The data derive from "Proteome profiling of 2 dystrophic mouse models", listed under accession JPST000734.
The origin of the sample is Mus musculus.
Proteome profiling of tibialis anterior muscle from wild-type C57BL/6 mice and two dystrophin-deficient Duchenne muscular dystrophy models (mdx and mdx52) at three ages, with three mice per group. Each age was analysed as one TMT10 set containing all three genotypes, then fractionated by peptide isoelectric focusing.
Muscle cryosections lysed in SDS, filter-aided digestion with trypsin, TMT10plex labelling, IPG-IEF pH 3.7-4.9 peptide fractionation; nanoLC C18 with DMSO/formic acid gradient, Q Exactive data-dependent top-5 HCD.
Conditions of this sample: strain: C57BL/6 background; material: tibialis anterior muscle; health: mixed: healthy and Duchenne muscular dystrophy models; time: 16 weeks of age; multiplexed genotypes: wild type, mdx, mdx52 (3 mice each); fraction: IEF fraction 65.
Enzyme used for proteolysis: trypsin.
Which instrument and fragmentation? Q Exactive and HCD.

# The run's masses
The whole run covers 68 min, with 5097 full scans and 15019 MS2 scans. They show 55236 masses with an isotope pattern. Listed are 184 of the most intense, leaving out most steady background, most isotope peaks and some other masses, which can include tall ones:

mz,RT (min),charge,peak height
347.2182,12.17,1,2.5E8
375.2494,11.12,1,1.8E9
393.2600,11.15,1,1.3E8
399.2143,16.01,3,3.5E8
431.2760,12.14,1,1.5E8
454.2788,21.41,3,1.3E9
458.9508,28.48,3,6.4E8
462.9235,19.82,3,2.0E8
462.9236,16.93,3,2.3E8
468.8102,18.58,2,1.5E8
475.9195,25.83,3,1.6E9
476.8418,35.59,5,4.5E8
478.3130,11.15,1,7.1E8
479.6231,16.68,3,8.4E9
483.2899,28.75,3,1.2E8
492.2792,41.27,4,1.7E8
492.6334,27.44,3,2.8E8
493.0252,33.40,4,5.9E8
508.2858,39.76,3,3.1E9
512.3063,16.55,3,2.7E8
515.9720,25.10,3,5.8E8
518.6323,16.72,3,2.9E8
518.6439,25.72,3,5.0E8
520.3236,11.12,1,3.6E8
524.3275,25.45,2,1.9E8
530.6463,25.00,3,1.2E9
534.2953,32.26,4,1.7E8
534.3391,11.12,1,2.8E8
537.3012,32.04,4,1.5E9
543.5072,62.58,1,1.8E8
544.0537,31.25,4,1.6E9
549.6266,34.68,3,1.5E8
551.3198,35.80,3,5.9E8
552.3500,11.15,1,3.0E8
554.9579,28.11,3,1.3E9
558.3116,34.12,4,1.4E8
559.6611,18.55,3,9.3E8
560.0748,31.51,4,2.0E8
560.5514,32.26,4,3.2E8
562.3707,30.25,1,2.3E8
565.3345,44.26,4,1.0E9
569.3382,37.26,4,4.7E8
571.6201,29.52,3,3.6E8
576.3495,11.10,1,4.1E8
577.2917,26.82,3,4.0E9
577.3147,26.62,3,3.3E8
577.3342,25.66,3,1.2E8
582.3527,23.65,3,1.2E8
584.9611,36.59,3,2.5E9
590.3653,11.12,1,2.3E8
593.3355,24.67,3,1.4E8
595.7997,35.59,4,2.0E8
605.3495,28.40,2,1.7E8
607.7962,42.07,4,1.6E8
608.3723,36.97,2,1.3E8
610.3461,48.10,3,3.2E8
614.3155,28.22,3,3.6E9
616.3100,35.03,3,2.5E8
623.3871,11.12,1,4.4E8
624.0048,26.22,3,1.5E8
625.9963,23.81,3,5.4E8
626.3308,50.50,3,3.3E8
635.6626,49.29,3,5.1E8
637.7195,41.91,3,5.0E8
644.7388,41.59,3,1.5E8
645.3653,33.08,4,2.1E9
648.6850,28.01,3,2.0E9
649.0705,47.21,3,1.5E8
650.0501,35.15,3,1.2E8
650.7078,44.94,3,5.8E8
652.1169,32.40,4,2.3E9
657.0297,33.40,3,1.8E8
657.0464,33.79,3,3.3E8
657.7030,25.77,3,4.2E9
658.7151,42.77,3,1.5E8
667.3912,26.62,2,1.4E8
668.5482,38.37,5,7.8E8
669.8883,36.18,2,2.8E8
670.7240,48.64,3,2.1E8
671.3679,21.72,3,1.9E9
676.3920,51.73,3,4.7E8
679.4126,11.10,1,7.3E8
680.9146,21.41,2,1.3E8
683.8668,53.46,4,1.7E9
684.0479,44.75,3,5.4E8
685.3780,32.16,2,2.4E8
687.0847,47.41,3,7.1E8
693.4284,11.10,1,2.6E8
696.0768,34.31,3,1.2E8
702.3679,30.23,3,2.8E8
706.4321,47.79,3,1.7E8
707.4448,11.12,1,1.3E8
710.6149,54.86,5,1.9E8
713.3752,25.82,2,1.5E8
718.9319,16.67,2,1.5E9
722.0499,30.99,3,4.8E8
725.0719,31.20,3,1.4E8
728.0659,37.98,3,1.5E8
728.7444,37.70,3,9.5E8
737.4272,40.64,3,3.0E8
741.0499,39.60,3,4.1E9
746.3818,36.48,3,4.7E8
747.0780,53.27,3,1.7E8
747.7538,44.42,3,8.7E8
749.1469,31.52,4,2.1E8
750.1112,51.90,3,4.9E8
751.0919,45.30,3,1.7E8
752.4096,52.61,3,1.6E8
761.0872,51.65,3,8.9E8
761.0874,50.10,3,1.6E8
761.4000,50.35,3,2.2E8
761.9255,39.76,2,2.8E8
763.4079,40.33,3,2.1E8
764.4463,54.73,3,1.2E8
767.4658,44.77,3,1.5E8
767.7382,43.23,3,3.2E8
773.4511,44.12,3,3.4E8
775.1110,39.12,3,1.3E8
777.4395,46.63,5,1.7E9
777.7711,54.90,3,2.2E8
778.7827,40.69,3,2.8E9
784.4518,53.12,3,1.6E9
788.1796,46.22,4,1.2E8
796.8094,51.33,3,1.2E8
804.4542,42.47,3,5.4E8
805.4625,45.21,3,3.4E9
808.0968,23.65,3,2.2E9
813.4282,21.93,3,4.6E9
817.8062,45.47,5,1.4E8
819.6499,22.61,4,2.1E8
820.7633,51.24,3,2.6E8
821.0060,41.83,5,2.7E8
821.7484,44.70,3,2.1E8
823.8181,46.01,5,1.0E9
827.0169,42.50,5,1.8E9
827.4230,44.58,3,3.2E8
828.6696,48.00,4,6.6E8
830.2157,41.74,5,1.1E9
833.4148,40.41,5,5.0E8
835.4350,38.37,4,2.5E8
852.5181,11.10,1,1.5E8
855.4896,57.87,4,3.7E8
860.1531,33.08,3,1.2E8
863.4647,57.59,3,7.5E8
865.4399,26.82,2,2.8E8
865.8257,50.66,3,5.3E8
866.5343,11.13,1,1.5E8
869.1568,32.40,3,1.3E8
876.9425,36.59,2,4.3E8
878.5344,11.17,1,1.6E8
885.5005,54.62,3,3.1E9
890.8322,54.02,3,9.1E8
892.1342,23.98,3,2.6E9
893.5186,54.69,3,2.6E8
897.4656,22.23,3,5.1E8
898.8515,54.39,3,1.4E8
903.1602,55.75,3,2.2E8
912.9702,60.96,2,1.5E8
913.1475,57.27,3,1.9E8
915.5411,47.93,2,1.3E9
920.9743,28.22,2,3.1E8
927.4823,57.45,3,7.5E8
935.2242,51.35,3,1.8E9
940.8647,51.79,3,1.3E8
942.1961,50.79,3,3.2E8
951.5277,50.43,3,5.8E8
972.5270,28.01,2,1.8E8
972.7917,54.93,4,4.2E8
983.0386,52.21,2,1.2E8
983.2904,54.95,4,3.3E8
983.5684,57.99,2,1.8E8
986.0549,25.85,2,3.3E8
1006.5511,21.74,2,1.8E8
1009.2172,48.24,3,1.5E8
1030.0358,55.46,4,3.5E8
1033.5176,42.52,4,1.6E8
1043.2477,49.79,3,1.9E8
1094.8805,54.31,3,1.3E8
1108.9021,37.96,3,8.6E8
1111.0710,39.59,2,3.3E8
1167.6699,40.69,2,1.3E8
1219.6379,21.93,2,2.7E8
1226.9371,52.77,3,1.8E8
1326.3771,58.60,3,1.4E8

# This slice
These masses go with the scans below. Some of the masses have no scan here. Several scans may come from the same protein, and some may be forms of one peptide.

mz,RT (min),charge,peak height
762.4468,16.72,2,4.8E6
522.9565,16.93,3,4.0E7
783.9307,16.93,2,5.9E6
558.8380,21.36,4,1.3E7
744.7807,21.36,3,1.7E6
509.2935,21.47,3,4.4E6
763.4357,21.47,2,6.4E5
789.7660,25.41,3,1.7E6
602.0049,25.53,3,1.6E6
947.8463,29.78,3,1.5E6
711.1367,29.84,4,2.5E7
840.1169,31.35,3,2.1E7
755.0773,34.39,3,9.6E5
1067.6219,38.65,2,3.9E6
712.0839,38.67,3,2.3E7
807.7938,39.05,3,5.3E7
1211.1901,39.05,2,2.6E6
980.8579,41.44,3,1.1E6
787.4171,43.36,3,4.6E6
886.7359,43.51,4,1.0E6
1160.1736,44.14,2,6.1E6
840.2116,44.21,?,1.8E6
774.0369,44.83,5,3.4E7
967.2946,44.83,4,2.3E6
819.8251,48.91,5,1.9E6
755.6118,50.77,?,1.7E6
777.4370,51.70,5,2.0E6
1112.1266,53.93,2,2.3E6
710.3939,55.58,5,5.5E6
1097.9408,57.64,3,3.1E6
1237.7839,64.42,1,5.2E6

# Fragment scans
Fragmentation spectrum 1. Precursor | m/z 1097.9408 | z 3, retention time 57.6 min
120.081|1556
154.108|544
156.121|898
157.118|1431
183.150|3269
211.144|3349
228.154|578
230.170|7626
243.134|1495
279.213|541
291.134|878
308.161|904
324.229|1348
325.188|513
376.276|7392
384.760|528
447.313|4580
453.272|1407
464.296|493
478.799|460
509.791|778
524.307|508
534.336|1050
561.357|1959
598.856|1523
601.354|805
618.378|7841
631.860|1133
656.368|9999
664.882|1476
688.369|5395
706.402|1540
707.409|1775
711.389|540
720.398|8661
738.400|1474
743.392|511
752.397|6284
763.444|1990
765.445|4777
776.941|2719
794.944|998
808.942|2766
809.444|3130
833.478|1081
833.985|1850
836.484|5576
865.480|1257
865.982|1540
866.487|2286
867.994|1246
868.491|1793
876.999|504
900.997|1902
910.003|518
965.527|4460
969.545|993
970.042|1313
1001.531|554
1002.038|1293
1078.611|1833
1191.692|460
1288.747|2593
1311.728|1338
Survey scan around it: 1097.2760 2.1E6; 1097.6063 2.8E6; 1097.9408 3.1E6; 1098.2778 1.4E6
Likeliest peptide: [+229.1629]-K[+229.1629]M[+15.9949]QGTLEDQIISANPLLEAFGNAK[+229.1629] (good)
Source protein: Myosin-4 (Myh4, Q5SX39) (or a close relative)
Fragment matches: 120.08 [immonium F], 230.17 [tag ion], 324.23 [PLL internal], 325.19 [NPL internal], 376.28 [y1], 447.31 [y2], 453.27 [PLLE internal], 524.31 [PLLEA internal], 561.36 [y3], 601.35 [y4-NH3], 618.38 [y4], 631.86 [b7(2+)], 765.45 [y5], 836.48 [y6], 866.49 [b11(2+)], 901.00 [b12-H2O(2+)], 910.00 [b12(2+)], 965.53 [y7], 1078.61 [y8], 1191.69 [y9], 1288.75 [y10]

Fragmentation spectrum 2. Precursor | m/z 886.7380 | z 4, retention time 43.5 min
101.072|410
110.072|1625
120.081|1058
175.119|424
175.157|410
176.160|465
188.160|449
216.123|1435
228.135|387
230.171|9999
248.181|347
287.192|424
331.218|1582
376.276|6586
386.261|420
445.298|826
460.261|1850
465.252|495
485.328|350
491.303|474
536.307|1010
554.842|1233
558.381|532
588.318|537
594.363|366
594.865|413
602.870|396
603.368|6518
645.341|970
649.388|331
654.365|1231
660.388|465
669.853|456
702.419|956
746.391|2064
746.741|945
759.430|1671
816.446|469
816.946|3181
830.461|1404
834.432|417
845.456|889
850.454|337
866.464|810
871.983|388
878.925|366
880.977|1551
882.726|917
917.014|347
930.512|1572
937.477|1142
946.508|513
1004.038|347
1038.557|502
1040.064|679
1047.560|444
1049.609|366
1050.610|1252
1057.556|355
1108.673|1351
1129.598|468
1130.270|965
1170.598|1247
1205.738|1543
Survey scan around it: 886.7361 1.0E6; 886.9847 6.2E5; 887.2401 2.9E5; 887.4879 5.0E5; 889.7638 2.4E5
Likeliest peptide: [+229.1629]-TEGGATVTVK[+229.1629]DDQVFSMNPPK[+229.1629]YDK[+229.1629] (firm)
Source protein: Myosin-4 (Myh4, Q5SX39)
Fragment matches: 101.07 [immonium Q], 120.08 [immonium F], 228.14 [QV internal], 230.17 [tag ion], 331.22 [b1], 376.28 [y1], 460.26 [b2], 491.30 [y2], 554.84 [y5(2+)], 558.38 [TVK[+229.1629] internal], 588.32 [K[+229.1629]DD internal], 594.36 [y6-H2O(2+)], 594.87 [y6-H2O(2+) M+1], 603.37 [y6(2+)], 645.34 [b5], 654.37 [y3], 660.39 [y7(2+)], 746.39 [b6], 759.43 [b11(2+)], 816.95 [b12(2+)], 830.46 [PPK[+229.1629]YD internal], 845.46 [b7], 880.98 [b13(2+)], 930.51 [b14(2+)], 946.51 [b8], 1004.04 [b15(2+)], 1038.56 [b16-H2O(2+)], 1047.56 [b16(2+)], 1108.67 [y5], 1205.74 [y6]

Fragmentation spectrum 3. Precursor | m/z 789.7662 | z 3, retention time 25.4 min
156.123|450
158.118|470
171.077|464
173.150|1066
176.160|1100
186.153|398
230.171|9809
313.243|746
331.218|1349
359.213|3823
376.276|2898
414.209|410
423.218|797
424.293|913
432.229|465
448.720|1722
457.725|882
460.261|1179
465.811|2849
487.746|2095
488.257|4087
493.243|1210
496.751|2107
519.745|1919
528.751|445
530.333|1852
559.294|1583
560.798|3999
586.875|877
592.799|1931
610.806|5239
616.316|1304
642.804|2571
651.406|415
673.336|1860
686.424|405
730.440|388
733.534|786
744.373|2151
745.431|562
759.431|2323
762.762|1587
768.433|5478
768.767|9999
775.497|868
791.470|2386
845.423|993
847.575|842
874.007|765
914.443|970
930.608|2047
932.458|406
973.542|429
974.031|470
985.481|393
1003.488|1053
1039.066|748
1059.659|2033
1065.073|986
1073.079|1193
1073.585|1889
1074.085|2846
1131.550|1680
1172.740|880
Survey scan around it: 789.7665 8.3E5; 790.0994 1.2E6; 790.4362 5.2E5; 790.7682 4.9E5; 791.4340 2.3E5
Likeliest peptide: [+229.1629]-EEAGGATSAQIEM[+15.9949]NK[+229.1629]K[+229.1629] (firm)
Source protein: Myosin-4 (Myh4, Q5SX39) (or a close relative)
Fragment matches: 230.17 [tag ion], 331.22 [a1], 359.21 [b1], 376.28 [y1], 424.29 [y3(2+)], 460.26 [a2], 488.26 [b2], 559.29 [b3], 616.32 [b4], 673.34 [b5], 733.53 [y2], 744.37 [b6], 768.43 [p-CH4SO(3+)], 768.77 [p-CH4SO(3+) M+1], 845.42 [b7], 847.58 [y3], 914.44 [b8-H2O], 932.46 [b8], 985.48 [b9-H2O], 1003.49 [b9], 1059.66 [y5-CH4SO], 1131.55 [b10], 1172.74 [y6-CH4SO]

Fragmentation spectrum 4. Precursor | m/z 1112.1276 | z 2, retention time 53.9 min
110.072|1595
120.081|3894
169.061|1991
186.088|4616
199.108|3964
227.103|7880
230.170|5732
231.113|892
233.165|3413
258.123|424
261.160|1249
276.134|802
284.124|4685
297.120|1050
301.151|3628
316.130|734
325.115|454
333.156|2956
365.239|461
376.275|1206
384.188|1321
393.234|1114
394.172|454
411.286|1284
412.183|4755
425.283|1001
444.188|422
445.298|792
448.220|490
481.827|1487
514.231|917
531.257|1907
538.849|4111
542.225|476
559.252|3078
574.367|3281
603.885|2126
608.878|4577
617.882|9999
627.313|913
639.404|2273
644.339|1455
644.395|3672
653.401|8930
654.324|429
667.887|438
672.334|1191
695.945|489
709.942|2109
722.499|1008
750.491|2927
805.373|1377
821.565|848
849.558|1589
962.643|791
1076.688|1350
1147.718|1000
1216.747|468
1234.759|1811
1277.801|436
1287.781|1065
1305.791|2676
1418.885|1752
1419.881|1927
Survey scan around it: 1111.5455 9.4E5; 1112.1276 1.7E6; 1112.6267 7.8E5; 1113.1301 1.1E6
Likeliest peptide: [+229.1629]-YK[+229.1629]VLNASAIPEGQFID (firm)
Source protein: Myosin-4 (Myh4, Q5SX39) (or a close relative)
Fragment matches: 120.08 [immonium F], 230.17 [tag ion], 284.12 [PEG internal], 333.16 [GQF internal], 365.24 [a1], 393.23 [b1], 412.18 [PEGQ internal], 559.25 [PEGQF internal], 644.40 [b8-H2O(2+)], 653.40 [b8(2+)], 672.33 [PEGQFI internal], 709.94 [b9(2+)], 722.50 [a2], 750.49 [b2], 805.37 [y7], 821.57 [a3], 849.56 [b3], 962.64 [b4], 1076.69 [b5], 1147.72 [b6], 1216.75 [b7-H2O], 1234.76 [b7], 1277.80 [a8], 1287.78 [b8-H2O], 1305.79 [b8], 1418.89 [b9], 1419.88 [b9 M+1]

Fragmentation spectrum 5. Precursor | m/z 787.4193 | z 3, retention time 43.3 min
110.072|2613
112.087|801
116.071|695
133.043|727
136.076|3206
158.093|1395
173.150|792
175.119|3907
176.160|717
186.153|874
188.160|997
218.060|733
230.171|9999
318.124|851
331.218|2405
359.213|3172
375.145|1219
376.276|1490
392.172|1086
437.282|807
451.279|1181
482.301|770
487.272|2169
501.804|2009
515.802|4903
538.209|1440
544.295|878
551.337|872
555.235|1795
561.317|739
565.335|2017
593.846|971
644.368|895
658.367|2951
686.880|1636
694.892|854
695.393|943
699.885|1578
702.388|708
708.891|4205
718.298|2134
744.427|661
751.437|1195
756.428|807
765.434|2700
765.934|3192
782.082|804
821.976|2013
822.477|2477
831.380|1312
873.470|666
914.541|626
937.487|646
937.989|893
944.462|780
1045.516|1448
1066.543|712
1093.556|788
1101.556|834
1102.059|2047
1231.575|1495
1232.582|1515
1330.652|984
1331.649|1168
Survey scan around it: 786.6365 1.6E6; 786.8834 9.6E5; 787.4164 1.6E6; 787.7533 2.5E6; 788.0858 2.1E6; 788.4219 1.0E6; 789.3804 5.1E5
Likeliest peptide: [+229.1629]-EQGK[+229.1629]EVGETLLYYGC[+57.0215]R (firm)
Source protein: NADPH--cytochrome P450 reductase (Por, P37040)
Fragment matches: 112.09 [immonium R-NH3], 133.04 [immonium C(cam)], 136.08 [immonium Y], 158.09 [y1-NH3], 175.12 [y1], 218.06 [GC[+57.0215] internal], 230.17 [tag ion], 318.12 [y2-NH3], 331.22 [a1], 359.21 [b1], 375.15 [y3-NH3], 392.17 [y3], 451.28 [b4(2+)], 487.27 [b2], 515.80 [b5(2+)], 538.21 [y4-NH3], 544.30 [b3], 555.24 [y4], 565.34 [b6(2+)], 593.85 [b7(2+)], 658.37 [b8(2+)], 699.89 [b9-H2O(2+)], 708.89 [b9(2+)], 718.30 [y5], 756.43 [b10-H2O(2+)], 765.43 [b10(2+)], 765.93 [b10(2+) M+1], 821.98 [b11(2+)], 822.48 [b11(2+) M+1], 831.38 [y6], 937.49 [y14(2+)], 937.99 [y14(2+) M+1], 944.46 [y7], 1045.52 [y8], 1093.56 [b15(2+)], 1231.58 [y10], 1232.58 [y10 M+1], 1330.65 [y11], 1331.65 [y11 M+1]

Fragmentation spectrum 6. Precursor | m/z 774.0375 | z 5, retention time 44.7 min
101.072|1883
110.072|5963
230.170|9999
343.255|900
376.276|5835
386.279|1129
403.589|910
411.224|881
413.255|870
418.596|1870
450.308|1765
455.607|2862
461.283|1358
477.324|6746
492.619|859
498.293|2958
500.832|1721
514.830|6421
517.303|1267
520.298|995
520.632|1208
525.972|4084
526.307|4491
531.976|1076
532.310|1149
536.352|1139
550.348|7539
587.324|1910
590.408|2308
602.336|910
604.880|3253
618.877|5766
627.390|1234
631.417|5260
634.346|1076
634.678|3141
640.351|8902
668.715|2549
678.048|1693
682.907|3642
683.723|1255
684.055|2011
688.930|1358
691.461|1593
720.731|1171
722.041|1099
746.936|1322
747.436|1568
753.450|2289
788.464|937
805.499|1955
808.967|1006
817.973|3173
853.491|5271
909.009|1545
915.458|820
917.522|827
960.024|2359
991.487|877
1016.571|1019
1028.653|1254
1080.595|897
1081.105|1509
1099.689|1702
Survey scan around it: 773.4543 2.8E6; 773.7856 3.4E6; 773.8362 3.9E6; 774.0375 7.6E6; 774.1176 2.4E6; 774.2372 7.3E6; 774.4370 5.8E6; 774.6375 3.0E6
Likeliest peptide: [+229.1629]-K[+229.1629]ALQEAHQQTLDDLQ[-17.0265]AEEDK[+229.1629]VNTLTK[+229.1629] (speculative)
Source protein: Myosin-4 (Myh4, Q5SX39) (or a close relative), if the peptide is right
Fragment matches: 101.07 [immonium Q], 110.07 [immonium H], 230.17 [tag ion], 376.28 [y1], 386.28 [b3(2+)], 450.31 [b4(2+)], 455.61 [b8(3+)], 477.32 [y2], 498.29 [b9(3+)], 514.83 [b5(2+)], 531.98 [b10(3+)], 532.31 [b10(3+) M+1], 550.35 [b6(2+)], 590.41 [y3], 602.34 [EDK[+229.1629] internal], 618.88 [b7(2+)], 631.42 [y7(2+)], 682.91 [b8(2+)], 684.06 [b14(3+)], 688.93 [y8(2+)], 691.46 [y4], 746.94 [b9(2+)], 747.44 [b9(2+) M+1], 753.45 [y9(2+)], 805.50 [y5], 808.97 [y10-H2O(2+)], 817.97 [y10(2+)], 853.49 [y11(2+)], 909.01 [y12(2+)], 960.02 [b13-H2O(2+)], 1016.57 [b14-H2O(2+)], 1028.65 [b5], 1099.69 [b6]

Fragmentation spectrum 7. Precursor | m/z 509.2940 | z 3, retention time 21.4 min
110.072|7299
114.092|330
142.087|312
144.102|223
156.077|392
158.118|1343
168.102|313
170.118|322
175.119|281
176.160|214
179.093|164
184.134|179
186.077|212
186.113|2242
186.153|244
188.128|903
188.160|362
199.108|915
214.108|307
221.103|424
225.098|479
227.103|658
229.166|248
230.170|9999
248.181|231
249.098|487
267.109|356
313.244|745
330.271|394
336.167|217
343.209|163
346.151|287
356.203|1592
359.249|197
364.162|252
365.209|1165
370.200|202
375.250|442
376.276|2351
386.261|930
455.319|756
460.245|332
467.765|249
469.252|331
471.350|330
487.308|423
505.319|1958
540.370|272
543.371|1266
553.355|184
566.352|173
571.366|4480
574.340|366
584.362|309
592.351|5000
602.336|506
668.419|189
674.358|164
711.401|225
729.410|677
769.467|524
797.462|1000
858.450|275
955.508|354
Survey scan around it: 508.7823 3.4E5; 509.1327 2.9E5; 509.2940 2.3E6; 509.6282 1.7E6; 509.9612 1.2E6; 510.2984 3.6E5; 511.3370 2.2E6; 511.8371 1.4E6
Likeliest peptide: [+229.1629]-IK[+100.0160]PEHSEK[+229.1629] (good)
Source protein: Calpastatin (Cast, P51125)
Fragment matches: 110.07 [immonium H], 199.11 [PE-CO internal], 225.10 [HS internal], 227.10 [PE internal], 230.17 [tag ion], 249.10 [EH-H2O internal], 267.11 [EH internal], 346.15 [PEH-H2O internal], 356.20 [y4-H2O(2+)], 359.25 [y1-NH3], 364.16 [PEH internal], 365.21 [y4(2+)], 376.28 [y1], 467.77 [b5(2+)], 469.25 [y6-H2O(2+)], 487.31 [y2-H2O], 505.32 [y2], 543.37 [a2], 553.36 [b2-H2O], 571.37 [b2], 574.34 [y3-H2O], 592.35 [y3], 668.42 [b3], 711.40 [y4-H2O], 729.41 [y4], 769.47 [a4], 797.46 [b4], 858.45 [y5], 955.51 [y6]

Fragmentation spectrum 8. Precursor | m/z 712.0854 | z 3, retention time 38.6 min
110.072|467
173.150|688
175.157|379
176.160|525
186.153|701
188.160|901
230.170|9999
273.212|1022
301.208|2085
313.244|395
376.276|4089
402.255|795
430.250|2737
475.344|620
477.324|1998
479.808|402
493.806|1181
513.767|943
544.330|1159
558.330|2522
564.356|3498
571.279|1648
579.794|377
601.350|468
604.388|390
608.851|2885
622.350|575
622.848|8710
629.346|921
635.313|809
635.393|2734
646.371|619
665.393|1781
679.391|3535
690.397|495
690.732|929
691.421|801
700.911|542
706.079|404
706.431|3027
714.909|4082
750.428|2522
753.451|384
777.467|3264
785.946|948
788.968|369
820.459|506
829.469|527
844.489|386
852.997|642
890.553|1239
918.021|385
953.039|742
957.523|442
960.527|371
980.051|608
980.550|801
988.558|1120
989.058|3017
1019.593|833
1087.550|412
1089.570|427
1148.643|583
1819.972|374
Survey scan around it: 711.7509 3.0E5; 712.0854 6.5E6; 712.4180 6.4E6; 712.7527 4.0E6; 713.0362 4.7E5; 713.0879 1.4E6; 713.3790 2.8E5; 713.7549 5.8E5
Likeliest peptide: [+229.1629]-AEQAK[+229.1629]EEIAAASTK[+229.1629] (firm)
Source protein: Triadin (Trdn, E9Q9K5)
Fragment matches: 230.17 [tag ion], 273.21 [a1], 301.21 [b1], 376.28 [y1], 402.26 [a2], 430.25 [b2], 477.32 [y2], 493.81 [b5(2+)], 558.33 [b6(2+)], 564.36 [y3], 601.35 [a4], 622.85 [b7(2+)], 629.35 [b4], 635.39 [y4], 679.39 [b8(2+)], 706.08 [p-H2O(3+)], 706.43 [y5], 714.91 [b9(2+)], 750.43 [b10(2+)], 753.45 [y10(2+)], 777.47 [y6], 785.95 [b11(2+)], 788.97 [y11(2+)], 820.46 [b12-H2O(2+)], 829.47 [b12(2+)], 844.49 [y12-NH3(2+)], 853.00 [y12(2+)], 890.55 [y7], 1019.59 [y8], 1148.64 [y9]

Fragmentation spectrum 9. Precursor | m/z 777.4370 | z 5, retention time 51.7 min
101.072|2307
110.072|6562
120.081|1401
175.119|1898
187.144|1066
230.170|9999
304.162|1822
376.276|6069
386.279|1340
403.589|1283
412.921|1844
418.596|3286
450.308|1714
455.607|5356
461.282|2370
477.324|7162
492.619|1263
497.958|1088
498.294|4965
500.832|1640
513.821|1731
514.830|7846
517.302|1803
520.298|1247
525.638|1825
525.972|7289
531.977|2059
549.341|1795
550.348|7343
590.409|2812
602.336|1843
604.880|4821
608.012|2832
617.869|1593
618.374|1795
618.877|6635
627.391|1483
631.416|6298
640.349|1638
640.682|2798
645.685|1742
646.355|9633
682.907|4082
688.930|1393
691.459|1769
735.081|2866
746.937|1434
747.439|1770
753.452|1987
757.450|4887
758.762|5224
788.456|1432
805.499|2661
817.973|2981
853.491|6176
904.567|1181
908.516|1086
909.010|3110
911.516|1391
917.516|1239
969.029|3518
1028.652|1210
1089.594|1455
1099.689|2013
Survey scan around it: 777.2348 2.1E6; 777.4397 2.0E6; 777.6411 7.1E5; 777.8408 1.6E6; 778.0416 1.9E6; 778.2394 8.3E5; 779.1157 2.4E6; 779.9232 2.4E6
Likeliest peptide: [+229.1629]-K[+229.1629]ALQEAHQQTLDDLQAEEDK[+229.1629]VNTLTK[+229.1629] (firm)
Source protein: Myosin-4 (Myh4, Q5SX39) (or a close relative)
Fragment matches: 101.07 [immonium Q], 110.07 [immonium H], 230.17 [tag ion], 376.28 [y1], 386.28 [b3(2+)], 412.92 [b7(3+)], 450.31 [b4(2+)], 455.61 [b8(3+)], 477.32 [y2], 498.29 [b9(3+)], 514.83 [b5(2+)], 531.98 [b10(3+)], 550.35 [b6(2+)], 590.41 [y3], 602.34 [EDK[+229.1629] internal], 608.01 [b12(3+)], 618.88 [b7(2+)], 631.42 [y7(2+)], 646.36 [b13(3+)], 682.91 [b8(2+)], 688.93 [y8(2+)], 691.46 [y4], 746.94 [b9(2+)], 747.44 [b9(2+) M+1], 753.45 [y9(2+)], 805.50 [y5], 817.97 [y10(2+)], 853.49 [y11(2+)], 904.57 [y6], 908.52 [y12-H2O(2+)], 909.01 [y12-NH3(2+)], 911.52 [b12(2+)], 917.52 [y12(2+)], 969.03 [b13(2+)], 1028.65 [b5], 1089.59 [b15(2+)], 1099.69 [b6]

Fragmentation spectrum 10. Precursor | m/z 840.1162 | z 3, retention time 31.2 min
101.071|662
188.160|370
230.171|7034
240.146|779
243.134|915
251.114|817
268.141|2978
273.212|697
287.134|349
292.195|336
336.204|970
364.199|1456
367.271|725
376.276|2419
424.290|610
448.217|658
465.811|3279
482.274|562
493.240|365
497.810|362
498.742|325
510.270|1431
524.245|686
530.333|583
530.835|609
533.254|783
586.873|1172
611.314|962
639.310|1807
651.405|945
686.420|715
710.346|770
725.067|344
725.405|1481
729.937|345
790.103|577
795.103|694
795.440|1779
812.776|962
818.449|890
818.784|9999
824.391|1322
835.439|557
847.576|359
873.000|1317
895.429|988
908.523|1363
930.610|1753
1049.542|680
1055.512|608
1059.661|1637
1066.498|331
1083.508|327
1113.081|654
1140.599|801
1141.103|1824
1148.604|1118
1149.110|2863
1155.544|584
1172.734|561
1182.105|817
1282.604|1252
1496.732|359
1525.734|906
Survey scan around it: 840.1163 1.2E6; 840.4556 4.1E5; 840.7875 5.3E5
Likeliest peptide: [+229.1629]-LEEAGGATSAQIEM[+15.9949]NK[+229.1629]K[+229.1629] + a potassium ion in place of a proton (+37.956 Da) (site open) (tentative)
Source protein: Myosin-4 (Myh4, Q5SX39) (or a close relative), if the peptide is right
Fragment matches: 101.07 [immonium Q], 230.17 [tag ion], 367.27 [y2(2+)], 376.28 [y1], 424.29 [y3(2+)], 465.81 [y4-CH4SO(2+)], 497.81 [y4(2+)], 611.31 [a3], 639.31 [b3], 710.35 [b4], 818.78 [p-CH4SO(3+)], 824.39 [b6], 847.58 [y3], 895.43 [b7], 1055.51 [a9], 1059.66 [y5-CH4SO], 1083.51 [b9], 1282.60 [b11]

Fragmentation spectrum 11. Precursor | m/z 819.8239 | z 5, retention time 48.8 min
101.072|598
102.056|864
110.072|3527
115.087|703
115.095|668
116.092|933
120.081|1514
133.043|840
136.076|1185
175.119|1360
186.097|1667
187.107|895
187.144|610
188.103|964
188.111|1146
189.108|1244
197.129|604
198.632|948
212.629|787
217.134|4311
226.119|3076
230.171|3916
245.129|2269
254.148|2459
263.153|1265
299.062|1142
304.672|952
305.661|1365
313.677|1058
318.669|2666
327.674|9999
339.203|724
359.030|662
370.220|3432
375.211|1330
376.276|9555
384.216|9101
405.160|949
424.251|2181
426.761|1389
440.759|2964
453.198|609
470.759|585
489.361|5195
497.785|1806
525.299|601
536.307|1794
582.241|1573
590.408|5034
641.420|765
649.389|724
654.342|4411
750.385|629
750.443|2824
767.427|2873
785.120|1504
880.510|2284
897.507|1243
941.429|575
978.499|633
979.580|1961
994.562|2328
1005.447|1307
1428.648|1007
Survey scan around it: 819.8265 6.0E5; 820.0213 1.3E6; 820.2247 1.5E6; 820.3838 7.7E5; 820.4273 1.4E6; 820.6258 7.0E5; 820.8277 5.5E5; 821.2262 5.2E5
Likeliest peptide: [+229.1629]-GHTEIIVPQLTESYNSHRDPPEEEIPFC[+57.0215]TLK[+229.1629] (good)
Source protein: Ubiquitin-like modifier-activating enzyme 6 (Uba6, Q8C7R4)
Fragment matches: 101.07 [immonium Q], 102.06 [immonium E], 110.07 [immonium H], 120.08 [immonium F], 133.04 [immonium C(cam)], 136.08 [immonium Y], 197.13 [VP internal], 212.63 [b2(2+)], 217.13 [PF-CO internal], 226.12 [PQ internal], 230.17 [tag ion], 245.13 [PF internal], 254.15 [b3-H2O(2+)], 263.15 [b3(2+)], 318.67 [b4-H2O(2+)], 327.67 [b4(2+)], 339.20 [PQL internal], 375.21 [b5-H2O(2+)], 376.28 [y1], 384.22 [b5(2+)], 405.16 [PFC[+57.0215] internal], 424.25 [b2], 440.76 [b6(2+)], 453.20 [PPEE internal], 489.36 [y2], 497.79 [y6(2+)], 525.30 [b3], 582.24 [PPEEE internal], 590.41 [y3], 654.34 [b4], 750.44 [y4], 767.43 [b5], 880.51 [b6], 897.51 [y5], 979.58 [b7], 994.56 [y6]

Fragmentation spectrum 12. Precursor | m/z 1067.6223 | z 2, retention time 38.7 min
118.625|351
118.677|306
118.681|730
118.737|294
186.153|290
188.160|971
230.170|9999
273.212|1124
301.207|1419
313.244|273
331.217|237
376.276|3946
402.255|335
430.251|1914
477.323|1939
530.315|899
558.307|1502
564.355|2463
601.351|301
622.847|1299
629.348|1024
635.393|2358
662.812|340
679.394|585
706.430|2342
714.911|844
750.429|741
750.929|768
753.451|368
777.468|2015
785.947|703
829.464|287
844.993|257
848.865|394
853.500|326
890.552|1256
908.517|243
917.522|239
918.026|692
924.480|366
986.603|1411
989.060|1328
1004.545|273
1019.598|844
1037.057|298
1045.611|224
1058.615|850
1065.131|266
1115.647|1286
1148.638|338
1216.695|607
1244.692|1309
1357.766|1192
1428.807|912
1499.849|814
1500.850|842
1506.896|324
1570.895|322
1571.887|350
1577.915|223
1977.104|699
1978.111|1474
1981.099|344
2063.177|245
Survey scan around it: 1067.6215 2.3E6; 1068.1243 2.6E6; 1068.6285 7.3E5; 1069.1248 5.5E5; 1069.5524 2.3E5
The same neutral mass as scan 8, at another charge and at about the same time. The peaks in common include that scan's y3, y4, y5, y6, y7, y8, y9 and y10(2+).
Likeliest peptide: [+229.1629]-AEQAK[+229.1629]EEIAAASTK[+229.1629] (firm)
Source protein: Triadin (Trdn, E9Q9K5)
Fragment matches: 230.17 [tag ion], 273.21 [a1], 301.21 [b1], 376.28 [y1], 402.26 [a2], 430.25 [b2], 477.32 [y2], 530.32 [a3], 558.31 [b3], 564.36 [y3], 601.35 [a4], 622.85 [b7(2+)], 629.35 [b4], 635.39 [y4], 679.39 [b8(2+)], 706.43 [y5], 714.91 [b9(2+)], 750.43 [b10(2+)], 750.93 [b10(2+) M+1], 753.45 [y10(2+)], 777.47 [y6], 785.95 [b11(2+)], 829.46 [b12(2+)], 890.55 [y7], 908.52 [y13-H2O(2+)], 917.52 [y13(2+)], 986.60 [b5], 1019.60 [y8], 1058.62 [p-H2O(2+)], 1115.65 [b6], 1148.64 [y9], 1216.70 [a7], 1244.69 [b7], 1357.77 [b8], 1428.81 [b9], 1499.85 [b10], 1500.85 [b10 M+1], 1570.90 [b11], 1571.89 [b11 M+1]

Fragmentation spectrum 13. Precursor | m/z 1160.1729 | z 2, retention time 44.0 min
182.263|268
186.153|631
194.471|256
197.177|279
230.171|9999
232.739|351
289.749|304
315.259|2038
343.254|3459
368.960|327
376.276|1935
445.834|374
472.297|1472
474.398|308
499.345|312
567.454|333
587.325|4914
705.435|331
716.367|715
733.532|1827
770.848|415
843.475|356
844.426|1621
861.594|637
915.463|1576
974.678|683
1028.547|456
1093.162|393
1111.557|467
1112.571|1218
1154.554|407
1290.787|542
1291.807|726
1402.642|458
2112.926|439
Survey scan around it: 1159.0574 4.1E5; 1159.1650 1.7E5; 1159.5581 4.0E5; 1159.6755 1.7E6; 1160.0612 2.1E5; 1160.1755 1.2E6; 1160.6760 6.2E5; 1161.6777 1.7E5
Likeliest peptide: [+229.1629]-IEDEQALGMQLQK[+229.1629]K[+229.1629] selected as M+1 (firm)
Source protein: Myosin-4 (Myh4, Q5SX39) (or a close relative)
Fragment matches: 230.17 [tag ion], 315.26 [a1], 343.25 [b1], 376.28 [y1], 472.30 [b2], 587.33 [b3], 716.37 [b4], 733.53 [y2], 844.43 [b5], 861.59 [y3], 915.46 [b6], 974.68 [y4], 1028.55 [b7], 1290.79 [y7]

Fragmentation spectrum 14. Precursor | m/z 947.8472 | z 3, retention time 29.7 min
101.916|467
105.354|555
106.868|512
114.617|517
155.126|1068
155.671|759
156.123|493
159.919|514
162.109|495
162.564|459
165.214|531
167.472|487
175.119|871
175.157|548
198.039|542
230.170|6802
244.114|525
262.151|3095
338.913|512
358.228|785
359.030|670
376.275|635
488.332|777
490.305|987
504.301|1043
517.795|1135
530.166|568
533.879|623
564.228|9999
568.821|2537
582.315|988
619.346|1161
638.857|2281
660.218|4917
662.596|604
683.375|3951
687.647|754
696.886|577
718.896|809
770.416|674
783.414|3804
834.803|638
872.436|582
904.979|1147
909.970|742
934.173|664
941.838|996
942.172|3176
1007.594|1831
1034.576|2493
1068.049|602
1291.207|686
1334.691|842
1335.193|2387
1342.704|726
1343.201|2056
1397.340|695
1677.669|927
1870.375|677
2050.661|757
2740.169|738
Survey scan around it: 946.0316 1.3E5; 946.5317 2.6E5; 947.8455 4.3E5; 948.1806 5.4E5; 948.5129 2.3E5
Likeliest peptide: [+229.1629]-QK[+229.1629]YEETQAELEASQK[+229.1629]ESR (firm)
Source protein: Myosin-4 (Myh4, Q5SX39)
Fragment matches: 175.12 [y1], 230.17 [tag ion], 262.15 [y2], 358.23 [b1], 504.30 [b4(2+)], 517.80 [y7(2+)], 568.82 [b5(2+)], 582.32 [y8(2+)], 619.35 [b6(2+)], 638.86 [y9(2+)], 683.38 [b7(2+)], 718.90 [b8(2+)], 783.41 [b9(2+)], 941.84 [p-H2O(3+)], 942.17 [p-NH3(3+)], 1007.59 [b4], 1034.58 [y7]

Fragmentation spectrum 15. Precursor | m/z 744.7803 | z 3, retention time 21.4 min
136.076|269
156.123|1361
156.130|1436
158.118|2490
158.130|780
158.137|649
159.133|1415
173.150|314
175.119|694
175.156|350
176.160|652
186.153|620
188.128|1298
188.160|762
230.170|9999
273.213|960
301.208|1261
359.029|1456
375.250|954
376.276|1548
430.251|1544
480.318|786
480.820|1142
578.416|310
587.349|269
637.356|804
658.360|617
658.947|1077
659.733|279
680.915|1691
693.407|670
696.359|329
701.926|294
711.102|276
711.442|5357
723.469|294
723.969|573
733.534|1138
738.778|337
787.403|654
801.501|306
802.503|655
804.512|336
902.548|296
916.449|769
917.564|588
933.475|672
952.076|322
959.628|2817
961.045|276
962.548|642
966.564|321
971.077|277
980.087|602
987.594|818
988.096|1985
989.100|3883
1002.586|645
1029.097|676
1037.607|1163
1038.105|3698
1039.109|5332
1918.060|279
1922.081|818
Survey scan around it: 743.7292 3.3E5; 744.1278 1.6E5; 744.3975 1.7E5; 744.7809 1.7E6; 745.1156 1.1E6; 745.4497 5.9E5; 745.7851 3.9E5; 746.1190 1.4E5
Likeliest peptide: [+229.1629]-AEK[+100.0160]EEK[+229.1629]PEK[+229.1629]K[+229.1629] (good)
Source protein: Triadin (Trdn, E9Q9K5)
Fragment matches: 230.17 [tag ion], 273.21 [a1], 301.21 [b1], 376.28 [y1], 430.25 [b2], 480.32 [y4(2+)], 637.36 [b6(2+)], 658.36 [b3], 658.95 [y5(2+)], 723.47 [y6(2+)], 733.53 [y2], 738.78 [p-H2O(3+)], 787.40 [b4], 916.45 [b5], 959.63 [y4], 966.56 [y9(2+)]

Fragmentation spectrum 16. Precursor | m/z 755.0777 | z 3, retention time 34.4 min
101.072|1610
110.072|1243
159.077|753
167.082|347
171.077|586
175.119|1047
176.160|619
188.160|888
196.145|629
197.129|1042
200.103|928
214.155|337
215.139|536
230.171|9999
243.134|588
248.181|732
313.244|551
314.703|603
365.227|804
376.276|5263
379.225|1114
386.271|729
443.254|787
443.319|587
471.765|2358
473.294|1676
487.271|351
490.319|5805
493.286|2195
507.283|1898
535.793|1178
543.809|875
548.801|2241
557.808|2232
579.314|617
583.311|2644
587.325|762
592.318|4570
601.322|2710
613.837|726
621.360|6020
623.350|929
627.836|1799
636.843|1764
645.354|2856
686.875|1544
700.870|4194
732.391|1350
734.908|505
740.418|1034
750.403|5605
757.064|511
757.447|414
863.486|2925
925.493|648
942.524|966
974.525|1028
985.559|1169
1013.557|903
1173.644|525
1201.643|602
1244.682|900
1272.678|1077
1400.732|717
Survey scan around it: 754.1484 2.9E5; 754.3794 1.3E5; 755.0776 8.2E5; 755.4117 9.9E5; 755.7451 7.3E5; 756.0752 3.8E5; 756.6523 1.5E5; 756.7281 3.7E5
Likeliest peptide: [+229.1629]-RLEEAGGATSAQIEMNK[+229.1629] (firm)
Source protein: Myosin-4 (Myh4, Q5SX39) (or a close relative)
Fragment matches: 101.07 [immonium Q], 159.08 [SA internal], 200.10 [AQ internal], 215.14 [LE-CO internal], 230.17 [tag ion], 243.13 [LE internal], 314.70 [b3(2+)], 376.28 [y1], 379.23 [b4(2+)], 386.27 [b1], 443.25 [b6(2+)], 471.77 [b7(2+)], 473.29 [y2-NH3], 487.27 [y6-H2O(2+)], 490.32 [y2], 507.28 [b8(2+)], 548.80 [b9-H2O(2+)], 557.81 [b9(2+)], 592.32 [b10-H2O(2+)], 601.32 [b10(2+)], 621.36 [y3], 627.84 [b11-H2O(2+)], 636.84 [b11(2+)], 700.87 [b12(2+)], 732.39 [y4-H2O], 740.42 [b4-NH3], 750.40 [y4], 757.45 [b4], 863.49 [y5], 925.49 [b7-NH3], 942.52 [b7], 974.53 [y6-NH3], 985.56 [a8], 1013.56 [b8], 1173.64 [a10], 1201.64 [b10], 1244.68 [a11], 1272.68 [b11], 1400.73 [b12]

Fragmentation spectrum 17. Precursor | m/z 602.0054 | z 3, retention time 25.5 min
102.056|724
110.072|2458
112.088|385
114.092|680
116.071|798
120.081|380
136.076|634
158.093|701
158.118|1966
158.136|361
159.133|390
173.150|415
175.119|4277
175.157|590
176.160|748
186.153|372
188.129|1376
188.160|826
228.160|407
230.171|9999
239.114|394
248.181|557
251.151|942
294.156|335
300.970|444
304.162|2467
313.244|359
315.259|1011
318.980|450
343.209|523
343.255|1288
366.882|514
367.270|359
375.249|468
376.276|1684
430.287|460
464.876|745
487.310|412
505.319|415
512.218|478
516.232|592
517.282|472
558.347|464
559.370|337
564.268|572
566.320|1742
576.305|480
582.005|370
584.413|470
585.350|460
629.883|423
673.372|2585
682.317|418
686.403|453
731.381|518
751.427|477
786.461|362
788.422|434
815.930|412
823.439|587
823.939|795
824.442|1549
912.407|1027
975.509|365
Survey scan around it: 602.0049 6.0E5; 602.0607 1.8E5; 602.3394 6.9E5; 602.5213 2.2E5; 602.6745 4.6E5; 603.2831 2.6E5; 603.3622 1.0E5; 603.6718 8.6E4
Likeliest peptide: [+229.1629]-LSQDINK[+229.1629]NEER (firm)
Source protein: Lymphocyte cytosolic protein 2 (Lcp2, Q60787)
Fragment matches: 102.06 [immonium E], 112.09 [immonium R-NH3], 158.09 [y1-NH3], 175.12 [y1], 230.17 [tag ion], 304.16 [y2], 315.26 [a1], 343.26 [b1], 430.29 [b2], 558.35 [b3], 566.32 [y7(2+)], 673.37 [b4], 686.40 [b8(2+)], 731.38 [y10(2+)], 786.46 [b5]

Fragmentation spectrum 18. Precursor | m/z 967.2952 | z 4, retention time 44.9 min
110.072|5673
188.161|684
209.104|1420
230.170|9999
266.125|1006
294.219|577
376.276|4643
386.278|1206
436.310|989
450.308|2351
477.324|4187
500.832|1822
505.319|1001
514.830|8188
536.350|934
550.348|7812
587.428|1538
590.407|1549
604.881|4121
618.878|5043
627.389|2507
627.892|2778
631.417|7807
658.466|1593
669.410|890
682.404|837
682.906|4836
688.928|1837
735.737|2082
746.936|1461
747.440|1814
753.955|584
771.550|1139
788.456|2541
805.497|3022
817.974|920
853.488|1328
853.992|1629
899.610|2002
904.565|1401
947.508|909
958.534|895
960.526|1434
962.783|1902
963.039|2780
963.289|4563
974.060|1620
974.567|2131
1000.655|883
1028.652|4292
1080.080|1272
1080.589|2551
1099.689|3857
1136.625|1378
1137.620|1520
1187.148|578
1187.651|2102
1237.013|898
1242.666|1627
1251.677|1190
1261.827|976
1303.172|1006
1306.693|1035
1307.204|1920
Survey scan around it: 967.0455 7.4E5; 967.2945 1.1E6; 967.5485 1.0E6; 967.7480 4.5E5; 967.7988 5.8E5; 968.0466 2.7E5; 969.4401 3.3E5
Likeliest peptide: no peptide assigned

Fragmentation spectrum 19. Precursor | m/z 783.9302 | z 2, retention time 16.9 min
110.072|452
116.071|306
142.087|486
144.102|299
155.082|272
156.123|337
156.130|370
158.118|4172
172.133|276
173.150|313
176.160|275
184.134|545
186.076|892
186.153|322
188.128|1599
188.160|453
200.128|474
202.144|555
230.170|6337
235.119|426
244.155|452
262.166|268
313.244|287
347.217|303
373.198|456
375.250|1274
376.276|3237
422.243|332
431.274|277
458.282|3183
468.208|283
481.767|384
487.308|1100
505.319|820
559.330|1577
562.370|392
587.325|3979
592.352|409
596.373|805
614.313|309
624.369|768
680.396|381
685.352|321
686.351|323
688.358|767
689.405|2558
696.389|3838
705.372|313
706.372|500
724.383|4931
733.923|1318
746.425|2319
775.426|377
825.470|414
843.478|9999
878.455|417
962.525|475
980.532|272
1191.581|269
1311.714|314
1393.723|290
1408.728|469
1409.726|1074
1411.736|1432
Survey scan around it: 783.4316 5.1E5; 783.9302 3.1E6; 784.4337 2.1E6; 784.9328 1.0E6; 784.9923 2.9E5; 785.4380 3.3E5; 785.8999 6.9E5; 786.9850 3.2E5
Likeliest peptide: [+229.1629]-K[+100.0160]EHPGPSEK[+229.1629] (good)
Source protein: Triadin (Trdn, E9Q9K5)
Fragment matches: 110.07 [immonium H], 155.08 [PG internal], 230.17 [tag ion], 235.12 [HP internal], 376.28 [y1], 422.24 [y6(2+)], 458.28 [b1], 468.21 [PGPSE internal], 481.77 [y7-H2O(2+)], 487.31 [y2-H2O], 505.32 [y2], 559.33 [a2], 587.33 [b2], 592.35 [y3], 689.41 [y4], 696.39 [a3], 706.37 [b3-H2O], 724.38 [b3], 746.43 [y5], 825.47 [y6-H2O], 843.48 [y6], 878.46 [b5], 962.53 [y7-H2O], 980.53 [y7], 1191.58 [b8]

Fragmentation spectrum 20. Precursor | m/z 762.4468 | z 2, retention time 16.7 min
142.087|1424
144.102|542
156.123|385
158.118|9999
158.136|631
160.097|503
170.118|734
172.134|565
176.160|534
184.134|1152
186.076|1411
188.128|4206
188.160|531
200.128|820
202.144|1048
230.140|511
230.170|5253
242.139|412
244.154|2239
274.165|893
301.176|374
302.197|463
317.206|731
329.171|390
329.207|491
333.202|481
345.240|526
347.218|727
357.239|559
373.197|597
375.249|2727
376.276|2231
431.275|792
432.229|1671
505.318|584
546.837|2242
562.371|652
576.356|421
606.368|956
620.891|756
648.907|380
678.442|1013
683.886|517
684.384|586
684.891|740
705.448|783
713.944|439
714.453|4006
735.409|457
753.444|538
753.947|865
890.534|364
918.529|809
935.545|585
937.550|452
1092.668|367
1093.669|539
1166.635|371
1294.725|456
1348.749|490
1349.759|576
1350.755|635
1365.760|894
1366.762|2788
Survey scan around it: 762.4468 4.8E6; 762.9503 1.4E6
Likeliest peptide: [+229.1629]-SDK[+229.1629]ETEK[+229.1629] (firm)
Source protein: Cytoskeleton-associated protein 5 (Ckap5, A2AGT5)
Fragment matches: 230.17 [tag ion], 317.21 [b1], 376.28 [y1], 432.23 [b2], 505.32 [y2], 546.84 [y5(2+)], 606.37 [y3], 735.41 [y4], 753.44 [p-H2O(2+)], 753.95 [p-H2O(2+) M+1], 890.53 [a4], 918.53 [b4], 1092.67 [y5]

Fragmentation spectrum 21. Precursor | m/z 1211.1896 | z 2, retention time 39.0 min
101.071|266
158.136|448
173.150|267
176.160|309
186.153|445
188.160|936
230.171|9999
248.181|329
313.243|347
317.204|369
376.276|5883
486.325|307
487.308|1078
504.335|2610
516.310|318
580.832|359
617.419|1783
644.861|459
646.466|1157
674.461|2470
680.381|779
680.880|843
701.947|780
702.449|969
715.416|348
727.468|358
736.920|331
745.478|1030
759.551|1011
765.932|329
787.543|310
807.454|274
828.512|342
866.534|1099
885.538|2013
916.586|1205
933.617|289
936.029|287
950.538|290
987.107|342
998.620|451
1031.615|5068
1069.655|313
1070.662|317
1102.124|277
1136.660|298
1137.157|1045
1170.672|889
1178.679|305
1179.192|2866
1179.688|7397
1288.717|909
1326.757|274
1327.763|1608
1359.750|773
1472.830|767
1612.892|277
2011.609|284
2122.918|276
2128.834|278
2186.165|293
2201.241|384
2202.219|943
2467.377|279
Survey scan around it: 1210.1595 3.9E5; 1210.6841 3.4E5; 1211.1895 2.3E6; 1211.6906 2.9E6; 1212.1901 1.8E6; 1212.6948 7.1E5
Likeliest peptide: [+229.1629]-SK[+229.1629]IEDEQALGM[+15.9949]QLQK[+229.1629] (firm)
Source protein: Myosin-4 (Myh4, Q5SX39) (or a close relative)
Fragment matches: 101.07 [immonium Q], 230.17 [tag ion], 317.20 [b1], 376.28 [y1], 486.33 [y2-H2O], 487.31 [y2-NH3], 504.34 [y2], 617.42 [y3], 644.86 [b7(2+)], 646.47 [a2], 674.46 [b2], 680.38 [b8(2+)], 680.88 [b8(2+) M+1], 715.42 [K[+229.1629]IED internal], 727.47 [y4-H2O], 736.92 [b9(2+)], 745.48 [y4], 759.55 [a3], 787.54 [b3], 828.51 [y5-CH4SO], 885.54 [y6-CH4SO], 916.59 [b4], 998.62 [y7-CH4SO], 1031.62 [b5], 1069.66 [y8-CH4SO], 1070.66 [y8-CH4SO M+1], 1179.19 [p-CH4SO(2+)], 1179.69 [p-CH4SO(2+) M+1], 1288.72 [b7], 1326.76 [y10-CH4SO], 1359.75 [b8], 1472.83 [b9], 1612.89 [b11-CH4SO]

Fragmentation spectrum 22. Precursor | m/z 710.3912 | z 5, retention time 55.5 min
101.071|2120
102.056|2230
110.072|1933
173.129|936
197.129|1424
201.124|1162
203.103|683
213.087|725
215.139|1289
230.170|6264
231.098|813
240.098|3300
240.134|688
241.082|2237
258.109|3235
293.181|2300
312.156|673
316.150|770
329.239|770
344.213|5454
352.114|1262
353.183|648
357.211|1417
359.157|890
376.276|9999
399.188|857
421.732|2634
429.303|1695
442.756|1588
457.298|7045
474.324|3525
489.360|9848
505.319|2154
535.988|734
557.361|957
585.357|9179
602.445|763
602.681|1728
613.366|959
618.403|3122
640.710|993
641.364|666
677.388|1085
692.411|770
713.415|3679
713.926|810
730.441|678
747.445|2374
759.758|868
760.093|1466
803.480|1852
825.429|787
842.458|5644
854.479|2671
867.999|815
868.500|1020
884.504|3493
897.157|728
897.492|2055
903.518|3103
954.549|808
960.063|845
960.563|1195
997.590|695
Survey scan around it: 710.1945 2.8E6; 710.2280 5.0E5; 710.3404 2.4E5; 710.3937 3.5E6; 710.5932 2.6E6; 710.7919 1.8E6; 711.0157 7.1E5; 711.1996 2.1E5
Likeliest peptide: [+229.1629]-NLQQEISDLTEQ[+0.9840]IAEGGK[+229.1629]HIHELEK[+229.1629] (fair); [+229.1629]-NLQQEISDLTEQIAEGGK[+229.1629]HIHELEK[+229.1629] selected as M+1 (speculative)
A deamidated peptide is hard to tell from a heavier isotope of the unmodified one.
Source protein: Myosin-4 (Myh4, Q5SX39) (or a close relative)
Fragment matches under the best match: 101.07 [immonium Q], 102.06 [immonium E], 110.07 [immonium H], 173.13 [IS-CO internal], 197.13 [LT-H2O internal], 201.12 [IS internal], 203.10 [TE-CO internal], 213.09 [TE-H2O internal], 215.14 [LT internal], 230.17 [tag ion], 231.10 [TE internal], 240.10 [QE-H2O internal], 258.11 [QE internal], 316.15 [ISD internal], 344.21 [b1], 376.28 [y1], 429.30 [a2], 442.76 [y5(2+)], 457.30 [b2], 505.32 [y2], 535.99 [y10(3+)], 557.36 [a3], 585.36 [b3], 602.68 [y12(3+)], 618.40 [y3], 713.42 [b4], 747.45 [y4], 760.09 [y16(3+)], 803.48 [y10(2+)], 825.43 [b5-NH3], 842.46 [b5], 868.00 [y11(2+)], 868.50 [y11(2+) M+1], 884.50 [y5], 903.52 [y12(2+)], 960.06 [y13(2+)], 960.56 [y13(2+) M+1], 997.59 [y6]

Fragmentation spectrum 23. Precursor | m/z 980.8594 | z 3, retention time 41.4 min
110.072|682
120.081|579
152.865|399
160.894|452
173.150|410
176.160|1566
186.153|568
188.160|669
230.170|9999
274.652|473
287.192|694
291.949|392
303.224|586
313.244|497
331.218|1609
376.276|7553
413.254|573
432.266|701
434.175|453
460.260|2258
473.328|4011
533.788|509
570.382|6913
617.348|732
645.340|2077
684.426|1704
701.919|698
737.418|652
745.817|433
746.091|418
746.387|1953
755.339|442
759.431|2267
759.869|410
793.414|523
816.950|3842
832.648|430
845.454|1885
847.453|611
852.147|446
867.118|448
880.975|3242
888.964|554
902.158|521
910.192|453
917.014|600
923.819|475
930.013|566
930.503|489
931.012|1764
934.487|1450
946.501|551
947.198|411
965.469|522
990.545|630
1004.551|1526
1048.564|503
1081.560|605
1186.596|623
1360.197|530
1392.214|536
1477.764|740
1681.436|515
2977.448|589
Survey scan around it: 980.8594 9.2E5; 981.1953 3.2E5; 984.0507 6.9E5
Against scan 2, the neutral mass is about 603.37 Da lighter. Recurring here: that scan's b6, b7, b8, b11(2+), b12(2+), b13(2+), b14(2+) and y1.
Likeliest peptide: [+229.1629]-TEGGATVTVK[+229.1629]DDQVFSM[+31.9898]NPPK[+229.1629] (good)
Source protein: Myosin-4 (Myh4, Q5SX39)
Fragment matches: 120.08 [immonium F], 230.17 [tag ion], 303.22 [a1], 331.22 [b1], 376.28 [y1], 432.27 [a2], 460.26 [b2], 473.33 [y2], 570.38 [y3], 617.35 [a5], 645.34 [b5], 684.43 [y4], 701.92 [b10(2+)], 746.39 [b6], 759.43 [b11(2+)], 816.95 [b12(2+)], 845.45 [b7], 847.45 [y5], 880.98 [b13(2+)], 930.50 [b14(2+)], 934.49 [y6], 946.50 [b8], 1048.56 [y14(2+)], 1081.56 [y7]

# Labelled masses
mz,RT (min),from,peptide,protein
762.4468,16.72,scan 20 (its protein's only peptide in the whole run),[+229.1629]-SDK[+229.1629]ETEK[+229.1629],Ckap5 (rests on one peptide)
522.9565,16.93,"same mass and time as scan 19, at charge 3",[+229.1629]-K[+100.0160]EHPGPSEK[+229.1629],Trdn
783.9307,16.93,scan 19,[+229.1629]-K[+100.0160]EHPGPSEK[+229.1629],Trdn
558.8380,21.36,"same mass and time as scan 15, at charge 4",[+229.1629]-AEK[+100.0160]EEK[+229.1629]PEK[+229.1629]K[+229.1629],Trdn
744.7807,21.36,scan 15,[+229.1629]-AEK[+100.0160]EEK[+229.1629]PEK[+229.1629]K[+229.1629],Trdn
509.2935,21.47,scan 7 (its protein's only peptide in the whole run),[+229.1629]-IK[+100.0160]PEHSEK[+229.1629],Cast (rests on one peptide)
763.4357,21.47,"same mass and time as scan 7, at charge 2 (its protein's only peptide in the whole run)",[+229.1629]-IK[+100.0160]PEHSEK[+229.1629],Cast (rests on one peptide)
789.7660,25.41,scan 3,[+229.1629]-EEAGGATSAQIEM[+15.9949]NK[+229.1629]K[+229.1629],Myh4 (or a close relative)
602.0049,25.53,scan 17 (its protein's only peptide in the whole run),[+229.1629]-LSQDINK[+229.1629]NEER,Lcp2 (rests on one peptide)
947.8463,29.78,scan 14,[+229.1629]-QK[+229.1629]YEETQAELEASQK[+229.1629]ESR,Myh4
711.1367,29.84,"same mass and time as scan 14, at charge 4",[+229.1629]-QK[+229.1629]YEETQAELEASQK[+229.1629]ESR,Myh4
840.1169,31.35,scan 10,"[+229.1629]-LEEAGGATSAQIEM[+15.9949]NK[+229.1629]K[+229.1629], carrying a potassium ion in place of a proton (+37.956 Da) at an undetermined site (only a guess)","Myh4 (or a close relative), if the peptide is right"
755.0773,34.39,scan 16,[+229.1629]-RLEEAGGATSAQIEMNK[+229.1629],Myh4 (or a close relative)
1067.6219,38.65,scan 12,[+229.1629]-AEQAK[+229.1629]EEIAAASTK[+229.1629],Trdn
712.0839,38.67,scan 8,[+229.1629]-AEQAK[+229.1629]EEIAAASTK[+229.1629],Trdn
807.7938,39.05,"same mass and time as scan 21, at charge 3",[+229.1629]-SK[+229.1629]IEDEQALGM[+15.9949]QLQK[+229.1629],Myh4 (or a close relative)
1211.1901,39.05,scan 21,[+229.1629]-SK[+229.1629]IEDEQALGM[+15.9949]QLQK[+229.1629],Myh4 (or a close relative)
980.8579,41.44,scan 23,[+229.1629]-TEGGATVTVK[+229.1629]DDQVFSM[+31.9898]NPPK[+229.1629],Myh4
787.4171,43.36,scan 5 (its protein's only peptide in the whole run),[+229.1629]-EQGK[+229.1629]EVGETLLYYGC[+57.0215]R,Por (rests on one peptide)
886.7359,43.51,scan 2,[+229.1629]-TEGGATVTVK[+229.1629]DDQVFSMNPPK[+229.1629]YDK[+229.1629],Myh4
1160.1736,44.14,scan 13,[+229.1629]-IEDEQALGMQLQK[+229.1629]K[+229.1629] selected as M+1,Myh4 (or a close relative)
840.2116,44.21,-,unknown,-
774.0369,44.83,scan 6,[+229.1629]-K[+229.1629]ALQEAHQQTLDDLQ[-17.0265]AEEDK[+229.1629]VNTLTK[+229.1629] (only a guess),"Myh4 (or a close relative), if the peptide is right"
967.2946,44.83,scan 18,unknown,-
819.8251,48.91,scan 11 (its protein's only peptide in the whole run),[+229.1629]-GHTEIIVPQLTESYNSHRDPPEEEIPFC[+57.0215]TLK[+229.1629],Uba6 (rests on one peptide)
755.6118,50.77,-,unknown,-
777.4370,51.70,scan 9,[+229.1629]-K[+229.1629]ALQEAHQQTLDDLQAEEDK[+229.1629]VNTLTK[+229.1629],Myh4 (or a close relative)
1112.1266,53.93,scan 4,[+229.1629]-YK[+229.1629]VLNASAIPEGQFID,Myh4 (or a close relative)
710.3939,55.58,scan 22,[+229.1629]-NLQQEISDLTEQ[+0.9840]IAEGGK[+229.1629]HIHELEK[+229.1629] (uncertain),Myh4 (or a close relative)
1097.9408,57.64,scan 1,[+229.1629]-K[+229.1629]M[+15.9949]QGTLEDQIISANPLLEAFGNAK[+229.1629],Myh4 (or a close relative)
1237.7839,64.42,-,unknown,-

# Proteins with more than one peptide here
- Scans 1, 2, 3, 4, 9, 13, 14, 16, 21, 22 and 23: 11 peptides of Myosin-4 (Myh4, Q5SX39). These scans cover residues 64-87, 214-237, 726-741, 1001-1026, 1096-1111, 1153-1170, 1462-1479 and 1508-1532 of its 1939 residues. 8 of the peptides could also come from a close relative. Scans 6 and 10 may belong here too.
- Scans 8, 12, 15 and 19: 3 peptides of Triadin (Trdn, E9Q9K5). These scans cover residues 149-158, 406-414 and 420-433 of its 693 residues.